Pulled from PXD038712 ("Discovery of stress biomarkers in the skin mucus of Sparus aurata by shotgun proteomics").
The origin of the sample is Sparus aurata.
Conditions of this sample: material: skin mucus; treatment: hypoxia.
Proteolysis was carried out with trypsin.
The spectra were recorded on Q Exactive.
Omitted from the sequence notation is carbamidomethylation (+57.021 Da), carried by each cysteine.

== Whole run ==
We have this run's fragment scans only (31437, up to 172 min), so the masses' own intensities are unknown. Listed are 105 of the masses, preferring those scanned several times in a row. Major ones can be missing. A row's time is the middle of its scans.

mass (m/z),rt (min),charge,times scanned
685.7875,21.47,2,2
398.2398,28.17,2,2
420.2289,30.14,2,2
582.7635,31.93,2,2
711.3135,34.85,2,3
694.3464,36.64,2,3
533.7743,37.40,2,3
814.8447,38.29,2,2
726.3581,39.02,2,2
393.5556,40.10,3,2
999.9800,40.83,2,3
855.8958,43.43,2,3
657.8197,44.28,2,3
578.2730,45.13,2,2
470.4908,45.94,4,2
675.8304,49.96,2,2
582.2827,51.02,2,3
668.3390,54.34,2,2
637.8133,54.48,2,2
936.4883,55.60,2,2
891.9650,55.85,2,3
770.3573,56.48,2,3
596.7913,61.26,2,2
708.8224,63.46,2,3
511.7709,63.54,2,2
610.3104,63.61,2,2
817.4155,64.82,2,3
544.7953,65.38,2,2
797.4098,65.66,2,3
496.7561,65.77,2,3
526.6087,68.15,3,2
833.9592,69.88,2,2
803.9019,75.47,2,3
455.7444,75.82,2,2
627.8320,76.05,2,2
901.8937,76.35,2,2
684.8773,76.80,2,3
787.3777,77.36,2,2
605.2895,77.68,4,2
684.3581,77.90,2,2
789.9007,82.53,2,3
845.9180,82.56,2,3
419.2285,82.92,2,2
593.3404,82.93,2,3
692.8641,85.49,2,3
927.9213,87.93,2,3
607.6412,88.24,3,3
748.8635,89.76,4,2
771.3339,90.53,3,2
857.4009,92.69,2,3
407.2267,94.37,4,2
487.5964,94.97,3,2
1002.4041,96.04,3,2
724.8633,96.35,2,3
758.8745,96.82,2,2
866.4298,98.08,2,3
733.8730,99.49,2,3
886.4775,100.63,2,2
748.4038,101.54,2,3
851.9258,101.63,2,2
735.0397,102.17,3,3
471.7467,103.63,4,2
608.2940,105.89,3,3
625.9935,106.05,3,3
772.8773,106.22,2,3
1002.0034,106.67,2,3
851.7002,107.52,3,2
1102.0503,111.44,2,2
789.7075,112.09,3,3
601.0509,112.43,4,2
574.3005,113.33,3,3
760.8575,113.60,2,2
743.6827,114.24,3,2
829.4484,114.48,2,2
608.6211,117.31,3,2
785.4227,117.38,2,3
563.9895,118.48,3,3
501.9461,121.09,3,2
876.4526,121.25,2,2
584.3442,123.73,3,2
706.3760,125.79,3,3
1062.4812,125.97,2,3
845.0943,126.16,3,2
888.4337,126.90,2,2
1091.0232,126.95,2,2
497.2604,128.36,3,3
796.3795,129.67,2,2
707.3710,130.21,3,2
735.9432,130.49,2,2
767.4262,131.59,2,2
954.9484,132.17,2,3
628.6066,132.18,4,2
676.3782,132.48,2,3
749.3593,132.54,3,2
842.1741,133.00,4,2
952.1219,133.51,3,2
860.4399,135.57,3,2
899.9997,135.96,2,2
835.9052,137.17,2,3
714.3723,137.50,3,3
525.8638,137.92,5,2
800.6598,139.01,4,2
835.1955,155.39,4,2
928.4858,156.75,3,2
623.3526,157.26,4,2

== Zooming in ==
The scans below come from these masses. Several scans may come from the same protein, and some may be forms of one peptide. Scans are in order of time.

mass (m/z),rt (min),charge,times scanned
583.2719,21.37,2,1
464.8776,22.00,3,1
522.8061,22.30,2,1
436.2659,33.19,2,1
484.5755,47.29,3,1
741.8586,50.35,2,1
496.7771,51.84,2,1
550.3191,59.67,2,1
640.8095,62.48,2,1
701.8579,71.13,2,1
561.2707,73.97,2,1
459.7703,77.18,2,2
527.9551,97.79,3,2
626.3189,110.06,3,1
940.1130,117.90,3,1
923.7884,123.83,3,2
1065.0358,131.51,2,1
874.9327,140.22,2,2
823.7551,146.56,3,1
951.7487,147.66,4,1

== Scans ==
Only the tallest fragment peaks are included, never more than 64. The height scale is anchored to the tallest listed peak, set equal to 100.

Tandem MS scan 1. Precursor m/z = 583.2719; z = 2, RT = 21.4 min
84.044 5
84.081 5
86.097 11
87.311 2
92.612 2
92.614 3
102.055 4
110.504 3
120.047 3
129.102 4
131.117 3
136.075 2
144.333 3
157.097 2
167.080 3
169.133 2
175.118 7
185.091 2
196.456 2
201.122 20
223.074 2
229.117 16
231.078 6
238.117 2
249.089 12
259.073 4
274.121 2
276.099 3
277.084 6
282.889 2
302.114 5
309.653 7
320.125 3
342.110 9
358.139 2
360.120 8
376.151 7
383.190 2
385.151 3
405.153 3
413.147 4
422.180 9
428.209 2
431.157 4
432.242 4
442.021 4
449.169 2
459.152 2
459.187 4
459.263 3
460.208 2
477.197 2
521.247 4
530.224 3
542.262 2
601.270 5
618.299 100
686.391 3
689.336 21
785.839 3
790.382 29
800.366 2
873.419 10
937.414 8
Candidate sequences:
* VEM[Oxidation]TAPVSCR - 99%
Protein: Heme binding protein 2 (HEBP2, A0A671XDL5)
Peak labels:
84.04,Imm-E-H2O
102.06,Imm-E
175.12,y1
201.12,a2
229.12,b2
231.08,int(M[Oxidation]T-H2O)
249.09,int(M[Oxidation]T)
259.07,int(EM[Oxidation]-H2O)
277.08,int(EM[Oxidation])
302.11,int(M[Oxidation]TA-H2O)
309.65,y5^2+
320.13,int(M[Oxidation]TA)
358.14,b3-H2O
376.15,b3
405.15,y3-NH3
422.18,y3
449.17,int(EM[Oxidation]TA)
459.19,b4-H2O
460.21,y8-H2O^2+
477.20,b4
521.25,y4
530.22,b5-H2O
601.27,y5-NH3
618.30,y5
689.34,y6
790.38,y7
873.42,y8-CH4SO
937.41,y8

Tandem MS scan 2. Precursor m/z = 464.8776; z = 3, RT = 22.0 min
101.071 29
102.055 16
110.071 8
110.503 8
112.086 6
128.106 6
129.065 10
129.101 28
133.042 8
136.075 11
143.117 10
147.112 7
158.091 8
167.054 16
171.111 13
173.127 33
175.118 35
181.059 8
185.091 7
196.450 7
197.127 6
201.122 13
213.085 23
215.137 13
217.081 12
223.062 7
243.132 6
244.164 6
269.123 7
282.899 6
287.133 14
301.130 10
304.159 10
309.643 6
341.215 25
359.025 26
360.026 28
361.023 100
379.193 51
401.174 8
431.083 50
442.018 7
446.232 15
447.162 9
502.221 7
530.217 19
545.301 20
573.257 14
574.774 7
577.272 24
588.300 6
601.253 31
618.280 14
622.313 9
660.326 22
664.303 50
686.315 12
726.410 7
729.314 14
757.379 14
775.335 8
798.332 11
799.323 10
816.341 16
Candidate sequences:
* DEREAQSICER - 99%
Protein: AP complex subunit beta (AP2B1, A0A671WDN0)
Peak labels:
101.07,Imm-Q
102.06,Imm-E
112.09,Imm-R-NH3
133.04,Imm-C(cam)
158.09,y1-NH3
175.12,y1
217.08,a2
287.13,y2-NH3
301.13,b5^2+
304.16,y2
401.17,b3
447.16,y3-NH3
502.22,a4
530.22,b4
573.26,a5
574.77,y9^2+
577.27,y4
601.25,b5
664.30,y5
729.31,b6
775.34,y6-NH3
798.33,b7-H2O
799.32,b7-NH3
816.34,b7

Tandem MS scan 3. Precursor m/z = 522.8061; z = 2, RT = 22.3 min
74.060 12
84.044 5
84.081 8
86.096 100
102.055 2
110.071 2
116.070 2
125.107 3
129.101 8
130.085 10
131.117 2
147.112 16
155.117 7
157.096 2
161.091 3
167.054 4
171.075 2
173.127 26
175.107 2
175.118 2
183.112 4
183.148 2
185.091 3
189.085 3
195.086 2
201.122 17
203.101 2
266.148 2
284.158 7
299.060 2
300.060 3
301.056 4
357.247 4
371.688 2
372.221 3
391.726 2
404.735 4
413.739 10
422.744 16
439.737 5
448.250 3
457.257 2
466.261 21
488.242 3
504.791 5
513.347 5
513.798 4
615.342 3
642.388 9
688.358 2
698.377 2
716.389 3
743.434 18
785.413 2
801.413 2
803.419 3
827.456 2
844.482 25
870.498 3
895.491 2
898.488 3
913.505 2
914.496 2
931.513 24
Candidate sequences:
* LSTTERPIK - 99%
Protein: Serine/threonine-protein phosphatase (LOC115592683, A0A671XDF5)
Peak labels:
74.06,Imm-T
84.04,Imm-E-H2O
84.08,Imm-K-NH3
86.10,Imm-L/I
102.06,Imm-E
129.10,y1-H2O
130.09,y1-NH3
147.11,y1
161.09,int(ST-CO)
171.08,int(ST-H2O)
173.13,a2
175.11,int(TT-CO)
183.11,b2-H2O
185.09,int(TT-H2O)
189.09,int(ST)
201.12,b2
203.10,int(TT)
284.16,b3-H2O
357.25,y3
372.22,y6^2+
413.74,y7-H2O^2+
422.74,y7^2+
457.26,y8-H2O^2+
466.26,y8^2+
488.24,int(TTER)
513.35,y4
513.80,parent-H2O^2+
642.39,y5
688.36,b6
743.43,y6
785.41,b7
827.46,y7-NH3
844.48,y7
870.50,a8
898.49,b8
913.51,y8-H2O
931.51,y8

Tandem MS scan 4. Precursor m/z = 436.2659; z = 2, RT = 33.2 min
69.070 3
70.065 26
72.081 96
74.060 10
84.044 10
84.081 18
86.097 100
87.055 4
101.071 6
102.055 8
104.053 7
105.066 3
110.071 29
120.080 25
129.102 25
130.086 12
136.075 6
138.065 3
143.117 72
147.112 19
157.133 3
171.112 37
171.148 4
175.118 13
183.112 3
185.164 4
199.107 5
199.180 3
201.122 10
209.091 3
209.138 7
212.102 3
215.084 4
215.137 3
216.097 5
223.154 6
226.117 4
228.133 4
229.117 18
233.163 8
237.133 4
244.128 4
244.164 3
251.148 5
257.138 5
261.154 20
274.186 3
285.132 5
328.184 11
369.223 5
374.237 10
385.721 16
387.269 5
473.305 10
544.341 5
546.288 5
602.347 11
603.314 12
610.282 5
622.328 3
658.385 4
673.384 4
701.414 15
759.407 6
Candidate sequences:
* AVVEVINK - 99%
Protein: Endophilin-A (SH3GL1, A0A671WZX0)
Peak labels:
72.08,Imm-V
84.04,Imm-E-H2O
84.08,Imm-K-NH3
86.10,Imm-L/I
87.06,Imm-N
102.06,Imm-E
129.10,y1-H2O
130.09,y1-NH3
143.12,a2
147.11,y1
171.11,b2
201.12,int(VE-CO)
228.13,int(IN)
229.12,int(VE)
244.13,y2-NH3
261.15,y2
328.18,int(VVE)
374.24,y3
473.31,y4
602.35,y5
701.41,y6

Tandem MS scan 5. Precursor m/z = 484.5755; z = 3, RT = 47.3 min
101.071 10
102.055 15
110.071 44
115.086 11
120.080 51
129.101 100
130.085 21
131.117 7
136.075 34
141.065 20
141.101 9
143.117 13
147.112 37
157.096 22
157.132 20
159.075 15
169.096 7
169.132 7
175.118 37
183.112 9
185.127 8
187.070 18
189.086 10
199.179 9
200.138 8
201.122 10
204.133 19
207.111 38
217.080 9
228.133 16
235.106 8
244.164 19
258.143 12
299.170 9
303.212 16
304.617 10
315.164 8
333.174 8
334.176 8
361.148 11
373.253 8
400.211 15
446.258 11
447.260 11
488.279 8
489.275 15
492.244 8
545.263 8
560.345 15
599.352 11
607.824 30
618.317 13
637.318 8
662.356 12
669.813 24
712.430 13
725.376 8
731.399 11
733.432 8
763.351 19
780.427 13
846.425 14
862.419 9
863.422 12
Candidate sequences:
* IPEEHDLESQVR - 99%
Protein: Regulatory-associated protein of mTOR (RPTOR, A0A671TJV8)
Peak labels:
101.07,Imm-Q
102.06,Imm-E
110.07,Imm-H
175.12,y1
489.28,y4
492.24,y8^2+
618.32,y5
669.81,y11^2+
731.40,y6
846.43,y7

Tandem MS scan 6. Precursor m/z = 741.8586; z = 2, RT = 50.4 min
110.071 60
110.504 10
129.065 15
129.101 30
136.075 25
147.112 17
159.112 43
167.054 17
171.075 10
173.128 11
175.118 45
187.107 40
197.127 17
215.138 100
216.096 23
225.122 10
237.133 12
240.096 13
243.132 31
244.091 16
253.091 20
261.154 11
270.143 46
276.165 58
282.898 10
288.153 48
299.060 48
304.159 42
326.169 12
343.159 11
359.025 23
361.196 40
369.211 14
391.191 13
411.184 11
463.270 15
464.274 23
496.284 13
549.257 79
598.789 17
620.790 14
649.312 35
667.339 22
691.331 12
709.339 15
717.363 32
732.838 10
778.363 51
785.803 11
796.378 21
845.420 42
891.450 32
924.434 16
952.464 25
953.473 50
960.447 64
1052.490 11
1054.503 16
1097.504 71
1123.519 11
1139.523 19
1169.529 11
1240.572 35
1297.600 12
Candidate sequences:
* EITSQQEYLDTR - 99%
Protein: A-kinase anchoring protein 9 (AKAP9, A0A671W395)
Peak labels:
136.08,Imm-Y
175.12,y1
215.14,a2
225.12,b2-H2O
243.13,b2
276.17,y2
326.17,b3-H2O
391.19,y3
620.79,y10^2+
667.34,y5
778.36,y6-H2O
796.38,y6
924.43,y7
1052.49,y8
1139.52,y9
1240.57,y10

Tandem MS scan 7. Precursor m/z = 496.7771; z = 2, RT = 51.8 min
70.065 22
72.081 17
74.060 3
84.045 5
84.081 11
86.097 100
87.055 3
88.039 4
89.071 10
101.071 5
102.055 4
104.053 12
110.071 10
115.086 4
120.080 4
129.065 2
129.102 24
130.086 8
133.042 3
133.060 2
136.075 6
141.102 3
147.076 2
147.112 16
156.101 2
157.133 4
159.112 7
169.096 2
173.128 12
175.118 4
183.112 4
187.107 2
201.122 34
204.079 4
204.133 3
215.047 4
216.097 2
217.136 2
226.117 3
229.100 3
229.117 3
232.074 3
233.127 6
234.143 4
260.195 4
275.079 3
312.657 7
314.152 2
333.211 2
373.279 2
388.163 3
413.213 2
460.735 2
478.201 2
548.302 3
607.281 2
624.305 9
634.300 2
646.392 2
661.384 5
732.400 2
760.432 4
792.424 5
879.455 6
Candidate sequences:
* LSMLNTVSK - 99%
Protein: Endophilin-A (SH3GL1, A0A671WZX0)
Peak labels:
72.08,Imm-V
74.06,Imm-T
84.08,Imm-K-NH3
86.10,Imm-L/I
87.06,Imm-N
104.05,Imm-M
129.10,y1-H2O
130.09,y1-NH3
147.11,y1
159.11,int(VS-CO)
169.10,int(VS-H2O)
173.13,a2
183.11,b2-H2O
187.11,int(VS)
201.12,b2
216.10,int(NT)
234.14,y2
314.15,b3-H2O
333.21,y3
548.30,y5
661.38,y6
792.42,y7
879.46,y8

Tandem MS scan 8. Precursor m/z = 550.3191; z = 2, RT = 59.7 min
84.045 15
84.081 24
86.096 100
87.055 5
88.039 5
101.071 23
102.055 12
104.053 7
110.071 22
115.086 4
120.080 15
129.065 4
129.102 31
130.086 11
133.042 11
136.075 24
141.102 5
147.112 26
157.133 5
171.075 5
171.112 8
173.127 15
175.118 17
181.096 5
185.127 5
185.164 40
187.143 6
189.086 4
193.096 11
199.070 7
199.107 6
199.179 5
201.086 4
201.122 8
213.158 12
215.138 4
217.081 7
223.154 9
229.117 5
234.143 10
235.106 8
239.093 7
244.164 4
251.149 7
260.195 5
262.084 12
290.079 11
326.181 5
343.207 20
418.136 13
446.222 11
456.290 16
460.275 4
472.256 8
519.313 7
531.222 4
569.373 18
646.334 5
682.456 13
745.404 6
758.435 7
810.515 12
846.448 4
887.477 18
Candidate sequences:
* LVEAVQAELK - 99%
Protein: Zgc:152891 (zgc:152891, A0A671UZ76)
Peak labels:
84.05,Imm-E-H2O
84.08,Imm-K-NH3
86.10,Imm-L/I
101.07,Imm-Q
102.06,Imm-E
129.10,y1-H2O
130.09,y1-NH3
147.11,y1
185.16,a2
213.16,b2
260.20,y2
460.28,y4
758.44,y7
887.48,y8

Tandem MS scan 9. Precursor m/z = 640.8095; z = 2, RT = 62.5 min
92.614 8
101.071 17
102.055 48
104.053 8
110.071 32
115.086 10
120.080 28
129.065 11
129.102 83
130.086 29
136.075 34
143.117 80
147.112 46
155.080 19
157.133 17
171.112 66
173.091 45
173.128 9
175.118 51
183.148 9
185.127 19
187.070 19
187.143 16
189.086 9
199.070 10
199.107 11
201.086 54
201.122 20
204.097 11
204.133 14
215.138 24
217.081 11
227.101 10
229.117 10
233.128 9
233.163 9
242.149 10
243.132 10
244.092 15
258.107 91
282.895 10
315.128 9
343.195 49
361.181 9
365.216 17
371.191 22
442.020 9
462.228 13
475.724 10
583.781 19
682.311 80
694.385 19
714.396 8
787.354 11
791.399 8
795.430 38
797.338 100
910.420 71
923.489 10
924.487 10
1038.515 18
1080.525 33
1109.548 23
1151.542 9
Candidate sequences:
* AEGLIDGYTGER - 99%
Protein: A-kinase anchoring protein 9 (AKAP9, A0A671W395)
Peak labels:
102.06,Imm-E
136.08,Imm-Y
173.09,a2
175.12,y1
201.09,b2
258.11,b3
343.20,a4
361.18,y3
371.19,b4
462.23,y4
682.31,y6
797.34,y7
910.42,y8
1080.53,y10

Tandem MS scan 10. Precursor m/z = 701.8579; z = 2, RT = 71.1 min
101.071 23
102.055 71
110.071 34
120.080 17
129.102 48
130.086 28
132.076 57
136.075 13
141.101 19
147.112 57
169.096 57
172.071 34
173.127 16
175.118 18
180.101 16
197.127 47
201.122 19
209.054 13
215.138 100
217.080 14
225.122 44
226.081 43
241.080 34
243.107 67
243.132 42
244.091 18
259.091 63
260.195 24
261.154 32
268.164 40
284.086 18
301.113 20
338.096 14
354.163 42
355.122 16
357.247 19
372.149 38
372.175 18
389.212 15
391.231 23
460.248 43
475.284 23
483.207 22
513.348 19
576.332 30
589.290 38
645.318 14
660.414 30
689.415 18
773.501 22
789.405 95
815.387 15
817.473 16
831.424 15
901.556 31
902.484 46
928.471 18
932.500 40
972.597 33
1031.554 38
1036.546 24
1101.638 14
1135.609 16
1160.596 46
Candidate sequences:
* NQEVDQLTSQLK - 90%
Protein: A-kinase anchoring protein 9 (AKAP9, A0A671W395)
Peak labels:
101.07,Imm-Q
102.06,Imm-E
129.10,y1-H2O
130.09,y1-NH3
147.11,y1
226.08,b2-NH3
243.11,b2
260.20,y2
355.12,b3-NH3
372.15,b3
475.28,y4
576.33,y5
689.42,y6
817.47,y7
932.50,y8

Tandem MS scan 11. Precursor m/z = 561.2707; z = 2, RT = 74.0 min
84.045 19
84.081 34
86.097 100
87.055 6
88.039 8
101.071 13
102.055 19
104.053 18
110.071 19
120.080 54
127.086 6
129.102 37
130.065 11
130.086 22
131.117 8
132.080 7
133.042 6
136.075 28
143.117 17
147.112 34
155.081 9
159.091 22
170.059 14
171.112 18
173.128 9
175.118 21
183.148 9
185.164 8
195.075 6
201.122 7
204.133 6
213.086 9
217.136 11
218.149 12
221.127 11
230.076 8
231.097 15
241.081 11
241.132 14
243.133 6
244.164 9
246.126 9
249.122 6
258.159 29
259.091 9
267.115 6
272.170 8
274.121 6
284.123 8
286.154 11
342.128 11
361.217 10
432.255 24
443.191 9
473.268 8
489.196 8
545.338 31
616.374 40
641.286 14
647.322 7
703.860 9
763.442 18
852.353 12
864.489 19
Candidate sequences:
* VAVCDMLEGK - 60%
* something unlisted - 40%
Protein: Ubiquitin-conjugating enzyme E2 Z (UBE2Z, A0A671U1F4), if the peptide is right
Peak labels:
84.05,Imm-E-H2O
84.08,Imm-K-NH3
86.10,Imm-L/I
88.04,Imm-D
102.06,Imm-E
104.05,Imm-M
129.10,y1-H2O
130.09,y1-NH3
133.04,Imm-C(cam)
143.12,a2
147.11,y1
171.11,b2
204.13,y2
852.35,y7
Further peaks fit a co-eluting peptide: EETFALASVR (2+), giving y1 175.12, b2 259.09, y3 361.22, y4 432.26, y5 545.34, y6 616.37, y7 763.44, y8 864.49

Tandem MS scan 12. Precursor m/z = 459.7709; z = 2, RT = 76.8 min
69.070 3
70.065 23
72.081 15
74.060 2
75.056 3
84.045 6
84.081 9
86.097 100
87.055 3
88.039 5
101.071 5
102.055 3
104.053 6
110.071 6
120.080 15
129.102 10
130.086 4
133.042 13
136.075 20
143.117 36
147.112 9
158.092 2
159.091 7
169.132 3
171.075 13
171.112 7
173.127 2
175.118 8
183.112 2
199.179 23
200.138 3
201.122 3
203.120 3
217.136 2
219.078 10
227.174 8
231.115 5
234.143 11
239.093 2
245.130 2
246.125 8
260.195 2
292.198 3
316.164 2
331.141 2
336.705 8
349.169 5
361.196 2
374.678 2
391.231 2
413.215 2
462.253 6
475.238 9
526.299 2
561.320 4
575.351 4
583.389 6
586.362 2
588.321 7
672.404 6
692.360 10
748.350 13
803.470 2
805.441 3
Candidate sequences:
* ILMVLDSK - 99%
Protein: SH3 domain-binding glutamic acid-rich-like protein 3 (zgc:153284, A0A671VR41)
Peak labels:
72.08,Imm-V
84.08,Imm-K-NH3
86.10,Imm-L/I
88.04,Imm-D
104.05,Imm-M
129.10,y1-H2O
130.09,y1-NH3
147.11,y1
199.18,a2
227.17,b2
234.14,y2
349.17,y3
462.25,y4
561.32,y5
692.36,y6
805.44,y7
Further peaks fit a co-eluting peptide: GICINWR (2+), giving b2 171.11, y1 175.12, b3 331.14, y2 361.20, y3 475.24, y4 588.32, y5 748.35

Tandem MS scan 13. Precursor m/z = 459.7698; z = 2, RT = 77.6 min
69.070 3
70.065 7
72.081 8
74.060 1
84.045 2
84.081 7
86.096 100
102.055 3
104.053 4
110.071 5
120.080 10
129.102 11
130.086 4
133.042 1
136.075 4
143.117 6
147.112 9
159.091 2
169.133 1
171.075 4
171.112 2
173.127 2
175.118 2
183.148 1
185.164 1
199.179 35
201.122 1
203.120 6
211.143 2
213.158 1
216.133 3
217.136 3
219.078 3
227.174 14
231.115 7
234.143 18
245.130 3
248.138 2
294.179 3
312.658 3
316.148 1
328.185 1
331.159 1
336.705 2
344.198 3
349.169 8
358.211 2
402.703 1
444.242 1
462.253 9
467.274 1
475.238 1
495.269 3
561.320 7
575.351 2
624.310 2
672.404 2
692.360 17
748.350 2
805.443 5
The same precursor as scan 12. Shared peaks include that scan's b2, y1, y2, y3, y4, y5, y6 and y7.
Candidate sequences:
* ILMVLDSK - 99%
Protein: SH3 domain-binding glutamic acid-rich-like protein 3 (zgc:153284, A0A671VR41)
Peak labels:
72.08,Imm-V
84.08,Imm-K-NH3
86.10,Imm-L/I
104.05,Imm-M
129.10,y1-H2O
130.09,y1-NH3
147.11,y1
185.16,int(VL-CO)
199.18,a2
203.12,int(MV-CO)
213.16,int(VL)
216.13,y2-H2O
217.14,int(LM-CO)
227.17,b2
231.12,int(MV)
234.14,y2
245.13,int(LM)
316.15,int(LDS)
328.19,int(VLD)
331.16,y3-H2O
344.20,int(LMV)
349.17,y3
358.21,b3
444.24,y4-H2O
462.25,y4
561.32,y5
692.36,y6
805.44,y7

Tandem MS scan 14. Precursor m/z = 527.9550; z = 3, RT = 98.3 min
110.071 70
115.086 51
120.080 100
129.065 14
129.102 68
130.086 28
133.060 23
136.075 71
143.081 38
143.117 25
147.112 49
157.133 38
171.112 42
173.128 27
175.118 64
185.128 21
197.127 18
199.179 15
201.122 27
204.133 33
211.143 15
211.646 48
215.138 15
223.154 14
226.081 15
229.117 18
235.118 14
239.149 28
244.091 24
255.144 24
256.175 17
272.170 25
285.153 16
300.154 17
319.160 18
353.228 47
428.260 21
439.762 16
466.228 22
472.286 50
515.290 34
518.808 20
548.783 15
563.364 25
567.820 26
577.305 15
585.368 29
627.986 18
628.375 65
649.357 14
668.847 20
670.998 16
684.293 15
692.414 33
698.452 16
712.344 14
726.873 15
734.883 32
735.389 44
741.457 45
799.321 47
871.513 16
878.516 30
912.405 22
Candidate sequences:
* IGNYGAQHILSGVPR - 99%
Protein: Methylthioribose-1-phosphate isomerase (MRI1, A0A671TKU8)
Peak labels:
110.07,Imm-H
136.08,Imm-Y
143.12,a2
171.11,b2
175.12,y1
255.14,y2-NH3
272.17,y2
285.15,b3
353.23,y3-H2O
428.26,y4
439.76,y8^2+
515.29,y5
567.82,y11^2+
628.38,y6
649.36,y12^2+
734.88,y14^2+
735.39,y14^2+ isotope
741.46,y7
878.52,y8

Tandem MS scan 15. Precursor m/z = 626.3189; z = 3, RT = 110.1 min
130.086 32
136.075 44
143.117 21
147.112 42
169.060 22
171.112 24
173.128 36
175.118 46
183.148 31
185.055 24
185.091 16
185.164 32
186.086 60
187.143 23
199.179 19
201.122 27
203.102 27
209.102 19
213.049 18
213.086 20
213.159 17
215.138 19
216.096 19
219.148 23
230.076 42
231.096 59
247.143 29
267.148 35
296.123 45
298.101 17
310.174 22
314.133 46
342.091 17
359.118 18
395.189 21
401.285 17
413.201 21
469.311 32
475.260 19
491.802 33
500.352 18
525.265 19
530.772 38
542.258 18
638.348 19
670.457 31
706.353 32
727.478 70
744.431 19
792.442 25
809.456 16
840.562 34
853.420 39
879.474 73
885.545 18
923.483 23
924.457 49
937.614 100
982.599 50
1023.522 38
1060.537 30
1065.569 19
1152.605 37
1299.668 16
Candidate sequences:
* [Acetyl]-STTVFFSSVSSSTEIKK - 90%
Protein: SH3 domain-binding glutamic acid-rich-like protein 3 (zgc:153284, A0A671VR41)
Peak labels:
130.09,y1-NH3
147.11,y1
203.10,a2
213.09,b2-H2O
231.10,b2
314.13,b3-H2O
413.20,b4-H2O
792.44,y7
879.47,y8
1065.57,y10
1152.61,y11
1299.67,y12

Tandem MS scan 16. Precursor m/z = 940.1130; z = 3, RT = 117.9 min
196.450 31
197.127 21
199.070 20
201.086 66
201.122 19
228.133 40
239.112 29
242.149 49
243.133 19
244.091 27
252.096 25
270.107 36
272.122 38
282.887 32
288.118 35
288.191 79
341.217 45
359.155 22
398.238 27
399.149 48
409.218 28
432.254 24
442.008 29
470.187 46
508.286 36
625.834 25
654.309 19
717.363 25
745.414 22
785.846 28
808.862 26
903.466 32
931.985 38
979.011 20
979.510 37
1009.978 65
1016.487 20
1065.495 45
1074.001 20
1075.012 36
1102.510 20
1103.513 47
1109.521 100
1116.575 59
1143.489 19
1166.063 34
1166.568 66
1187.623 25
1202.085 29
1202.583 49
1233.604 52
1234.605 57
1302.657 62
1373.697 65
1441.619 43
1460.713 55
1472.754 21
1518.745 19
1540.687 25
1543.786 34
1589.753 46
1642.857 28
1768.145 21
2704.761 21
Candidate sequences:
* ESAEALAQSENVEGSEAELEEALREK - 90%
Protein: A-kinase anchoring protein 9 (AKAP9, A0A671W395)
Peak labels:
199.07,b2-H2O
270.11,b3-H2O
272.12,int(AEA)
288.12,b3
359.16,int(SAEA)
399.15,b4-H2O
432.25,y3
470.19,b5-H2O
654.31,b7-H2O
745.41,y6
1009.98,y18^2+
1065.50,y19-NH3^2+
1074.00,y19^2+
1109.52,y20^2+
1116.58,y9
1166.06,y21^2+
1166.57,y21^2+ isotope
1187.62,y10
1460.71,y13
1589.75,y14

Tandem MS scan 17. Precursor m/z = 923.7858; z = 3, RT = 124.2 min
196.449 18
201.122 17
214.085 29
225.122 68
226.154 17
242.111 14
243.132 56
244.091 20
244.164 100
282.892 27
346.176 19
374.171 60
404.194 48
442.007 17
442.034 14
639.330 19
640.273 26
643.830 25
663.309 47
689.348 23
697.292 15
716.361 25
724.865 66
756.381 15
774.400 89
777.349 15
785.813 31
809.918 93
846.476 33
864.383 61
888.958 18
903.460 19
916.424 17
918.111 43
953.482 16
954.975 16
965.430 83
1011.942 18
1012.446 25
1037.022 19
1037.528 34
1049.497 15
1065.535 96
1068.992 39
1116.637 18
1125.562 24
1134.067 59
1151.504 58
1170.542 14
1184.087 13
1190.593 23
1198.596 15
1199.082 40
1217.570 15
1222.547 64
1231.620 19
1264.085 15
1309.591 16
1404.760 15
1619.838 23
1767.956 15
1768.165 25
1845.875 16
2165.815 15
Candidate sequences: unassigned

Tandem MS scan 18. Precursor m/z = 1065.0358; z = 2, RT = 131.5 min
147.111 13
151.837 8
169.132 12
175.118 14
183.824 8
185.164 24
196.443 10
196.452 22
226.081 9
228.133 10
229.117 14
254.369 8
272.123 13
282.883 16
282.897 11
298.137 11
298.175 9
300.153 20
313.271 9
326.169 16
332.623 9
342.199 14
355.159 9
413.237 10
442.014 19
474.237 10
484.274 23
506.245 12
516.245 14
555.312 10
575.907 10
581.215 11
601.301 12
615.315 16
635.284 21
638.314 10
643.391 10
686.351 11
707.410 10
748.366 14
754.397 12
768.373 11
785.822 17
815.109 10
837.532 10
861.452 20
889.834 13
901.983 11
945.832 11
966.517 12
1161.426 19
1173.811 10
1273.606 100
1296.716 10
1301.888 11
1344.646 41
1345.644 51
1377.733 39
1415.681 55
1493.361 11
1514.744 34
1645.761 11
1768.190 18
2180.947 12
Candidate sequences:
* LVEAAMVAAPEADLLEETEK - 99%
Protein: A-kinase anchoring protein 9 (AKAP9, A0A671W395)
Peak labels:
147.11,y1
185.16,a2
272.12,int(EAA)
298.14,int(APE)
300.15,int(VEA)
342.20,b3
413.24,b4
484.27,b5
506.25,y4
615.32,b6
635.28,y5
748.37,y6
861.45,y7
1273.61,y11
1344.65,y12
1345.64,y12 isotope
1415.68,y13
1514.74,y14

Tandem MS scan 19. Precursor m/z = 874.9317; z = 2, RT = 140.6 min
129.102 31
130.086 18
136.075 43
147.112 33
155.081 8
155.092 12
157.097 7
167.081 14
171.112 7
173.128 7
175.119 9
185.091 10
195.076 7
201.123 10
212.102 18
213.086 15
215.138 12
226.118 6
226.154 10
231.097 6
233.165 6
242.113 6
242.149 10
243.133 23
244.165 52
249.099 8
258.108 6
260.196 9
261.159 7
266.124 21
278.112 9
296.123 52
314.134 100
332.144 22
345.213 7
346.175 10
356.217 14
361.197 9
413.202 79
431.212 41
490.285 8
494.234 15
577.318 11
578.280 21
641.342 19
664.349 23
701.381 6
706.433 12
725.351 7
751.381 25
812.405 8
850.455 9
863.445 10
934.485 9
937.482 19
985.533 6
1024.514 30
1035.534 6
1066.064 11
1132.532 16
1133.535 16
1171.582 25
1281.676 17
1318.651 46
Against scan 15, this peptide measures about 128.09 Da lighter. The peaks in common include scan 15's b2 and y1. Moved by the same mass: that scan's y7 to 664.35 (y6 here), y8 to 751.38 (y7 here), y10 to 937.48 (y9 here), y11 to 1024.51 (y10 here), y12 to 1171.58 (y11 here).
Candidate sequences:
* [Acetyl]-STTVFFSSVSSSTEIK - 99%
Protein: SH3 domain-binding glutamic acid-rich-like protein 3 (zgc:153284, A0A671VR41)
Peak labels:
129.10,y1-H2O
130.09,y1-NH3
147.11,y1
173.13,int(TV-CO)
201.12,int(TV)
213.09,b2-H2O
215.14,int(EI-CO)
231.10,b2
243.13,int(EI)
260.20,y2
314.13,b3-H2O
332.14,b3
413.20,b4-H2O
431.21,b4
490.29,y4
577.32,y5
578.28,b5
664.35,y6
725.35,b6
751.38,y7
850.46,y8
937.48,y9
1024.51,y10
1171.58,y11
1318.65,y12

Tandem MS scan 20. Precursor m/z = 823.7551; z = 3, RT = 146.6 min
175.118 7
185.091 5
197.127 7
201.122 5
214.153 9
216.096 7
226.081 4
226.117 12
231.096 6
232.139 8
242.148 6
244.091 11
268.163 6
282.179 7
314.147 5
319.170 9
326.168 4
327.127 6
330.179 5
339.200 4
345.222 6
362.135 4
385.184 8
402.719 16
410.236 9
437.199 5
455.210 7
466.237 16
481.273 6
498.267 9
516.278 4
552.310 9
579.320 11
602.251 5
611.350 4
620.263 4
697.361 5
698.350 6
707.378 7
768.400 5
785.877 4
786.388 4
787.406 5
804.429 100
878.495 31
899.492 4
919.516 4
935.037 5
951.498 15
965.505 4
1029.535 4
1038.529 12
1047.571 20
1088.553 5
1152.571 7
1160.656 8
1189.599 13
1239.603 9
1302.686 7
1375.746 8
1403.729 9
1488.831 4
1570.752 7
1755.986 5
Candidate sequences:
* ISFPAIQAAPSFSNSFPQIFGSR - 99%
Protein: Tryptophan--tRNA ligase, cytoplasmic (WARS1, A0A671TUI4)
Peak labels:
175.12,y1
185.09,int(PS)
201.12,b2
226.12,int(PQ)
282.18,int(PAI)
319.17,y3
330.18,b3-H2O
339.20,int(PQI)
402.72,y7^2+
410.24,int(PAIQ)
466.24,y4
481.27,int(PAIQA)
498.27,b5-H2O
516.28,b5
552.31,int(PAIQAA)
579.32,y5
611.35,b6-H2O
620.26,int(PSFSNS)
707.38,y6
785.88,y14^2+
787.41,y7-NH3
804.43,y7
899.49,b9
951.50,y8
1038.53,y9
1152.57,y10
1239.60,y11
1570.75,y14
Further peaks fit a co-eluting peptide: QLTEMLPGILSQLGADSLTSLRK (3+), giving b2 242.15, y8 919.52, y10 1047.57, y11 1160.66, y13 1375.75, y14 1488.83, y17 1755.99

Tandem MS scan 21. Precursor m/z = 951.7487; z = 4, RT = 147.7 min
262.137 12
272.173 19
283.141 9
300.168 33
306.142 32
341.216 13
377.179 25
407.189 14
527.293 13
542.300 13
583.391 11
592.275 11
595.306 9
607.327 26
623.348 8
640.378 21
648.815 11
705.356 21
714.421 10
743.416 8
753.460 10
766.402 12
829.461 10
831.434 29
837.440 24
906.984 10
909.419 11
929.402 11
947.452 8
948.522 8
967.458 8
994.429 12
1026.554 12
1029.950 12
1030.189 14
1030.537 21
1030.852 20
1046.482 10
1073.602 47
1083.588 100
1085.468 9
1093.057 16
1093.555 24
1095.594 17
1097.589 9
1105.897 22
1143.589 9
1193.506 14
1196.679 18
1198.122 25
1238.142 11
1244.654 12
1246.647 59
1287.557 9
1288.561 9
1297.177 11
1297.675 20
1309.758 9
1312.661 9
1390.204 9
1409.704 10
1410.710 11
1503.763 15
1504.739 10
Candidate sequences:
* LWLNLIGSQGETPPISVNEGDHHLLPGSVCPVLVR - 90%
Protein: Zgc:152891 (zgc:152891, A0A671UZ76)
Peak labels:
272.17,a2
300.17,b2
341.22,int(LNL)
527.29,b4
542.30,y10^2+
583.39,y5
623.35,b5-NH3
640.38,b5
743.42,y6
753.46,b6
831.43,y23^3+
1083.59,y10
1093.06,y20^2+
1093.56,y20^2+ isotope
1196.68,y11
1198.12,y22^2+
1238.14,y23-NH3^2+
1246.65,y23^2+
1297.18,y24^2+
1297.68,y24^2+ isotope
1309.76,y12
1390.20,y26^2+

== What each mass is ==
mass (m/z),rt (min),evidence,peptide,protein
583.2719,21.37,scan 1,VEM[Oxidation]TAPVSCR,HEBP2
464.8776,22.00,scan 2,DEREAQSICER,AP2B1
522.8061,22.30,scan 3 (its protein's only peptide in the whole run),LSTTERPIK,Serine/threonine-protein phosphatase (A0A671XDF5) (rests on one peptide)
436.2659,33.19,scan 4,AVVEVINK,SH3GL1
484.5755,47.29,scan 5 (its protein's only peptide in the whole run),IPEEHDLESQVR,RPTOR (rests on one peptide)
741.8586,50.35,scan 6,EITSQQEYLDTR,AKAP9
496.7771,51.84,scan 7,LSMLNTVSK,SH3GL1
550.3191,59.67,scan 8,LVEAVQAELK,Zgc:152891 (A0A671UZ76)
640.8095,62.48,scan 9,AEGLIDGYTGER,AKAP9
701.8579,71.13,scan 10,NQEVDQLTSQLK,AKAP9
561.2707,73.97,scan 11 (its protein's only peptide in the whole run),VAVCDMLEGK (uncertain),"UBE2Z, if the peptide is right (rests on one peptide)"
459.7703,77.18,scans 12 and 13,ILMVLDSK,SH3 domain-binding glutamic acid-rich-like protein 3 (A0A671VR41)
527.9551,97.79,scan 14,IGNYGAQHILSGVPR,MRI1
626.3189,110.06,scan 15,[Acetyl]-STTVFFSSVSSSTEIKK,SH3 domain-binding glutamic acid-rich-like protein 3 (A0A671VR41)
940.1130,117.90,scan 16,ESAEALAQSENVEGSEAELEEALREK,AKAP9
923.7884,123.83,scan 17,no label,-
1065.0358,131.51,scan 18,LVEAAMVAAPEADLLEETEK,AKAP9
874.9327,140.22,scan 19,[Acetyl]-STTVFFSSVSSSTEIK,SH3 domain-binding glutamic acid-rich-like protein 3 (A0A671VR41)
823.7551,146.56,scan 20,ISFPAIQAAPSFSNSFPQIFGSR,WARS1
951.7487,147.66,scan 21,LWLNLIGSQGETPPISVNEGDHHLLPGSVCPVLVR,Zgc:152891 (A0A671UZ76)

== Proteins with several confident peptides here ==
- Scans 4 and 7: 2 peptides of Endophilin-A (SH3GL1, A0A671WZX0). These scans cover residues 46-53 and 68-76 of its 361 residues.
- Scans 6, 9, 10, 16 and 18: 5 peptides of A-kinase anchoring protein 9 (AKAP9, A0A671W395). These scans cover residues 1027-1038, 1101-1120, 1228-1239, 1356-1367 and 1506-1531 of its 2590 residues.
- Scans 8 and 21: 2 peptides of Zgc:152891 (zgc:152891, A0A671UZ76). These scans cover residues 25-59 and 703-712 of its 743 residues.
- Scans 12, 13, 15 and 19: 3 peptides of SH3 domain-binding glutamic acid-rich-like protein 3 (zgc:153284, A0A671VR41). These scans cover residues 2-18 and 23-30 of its 91 residues.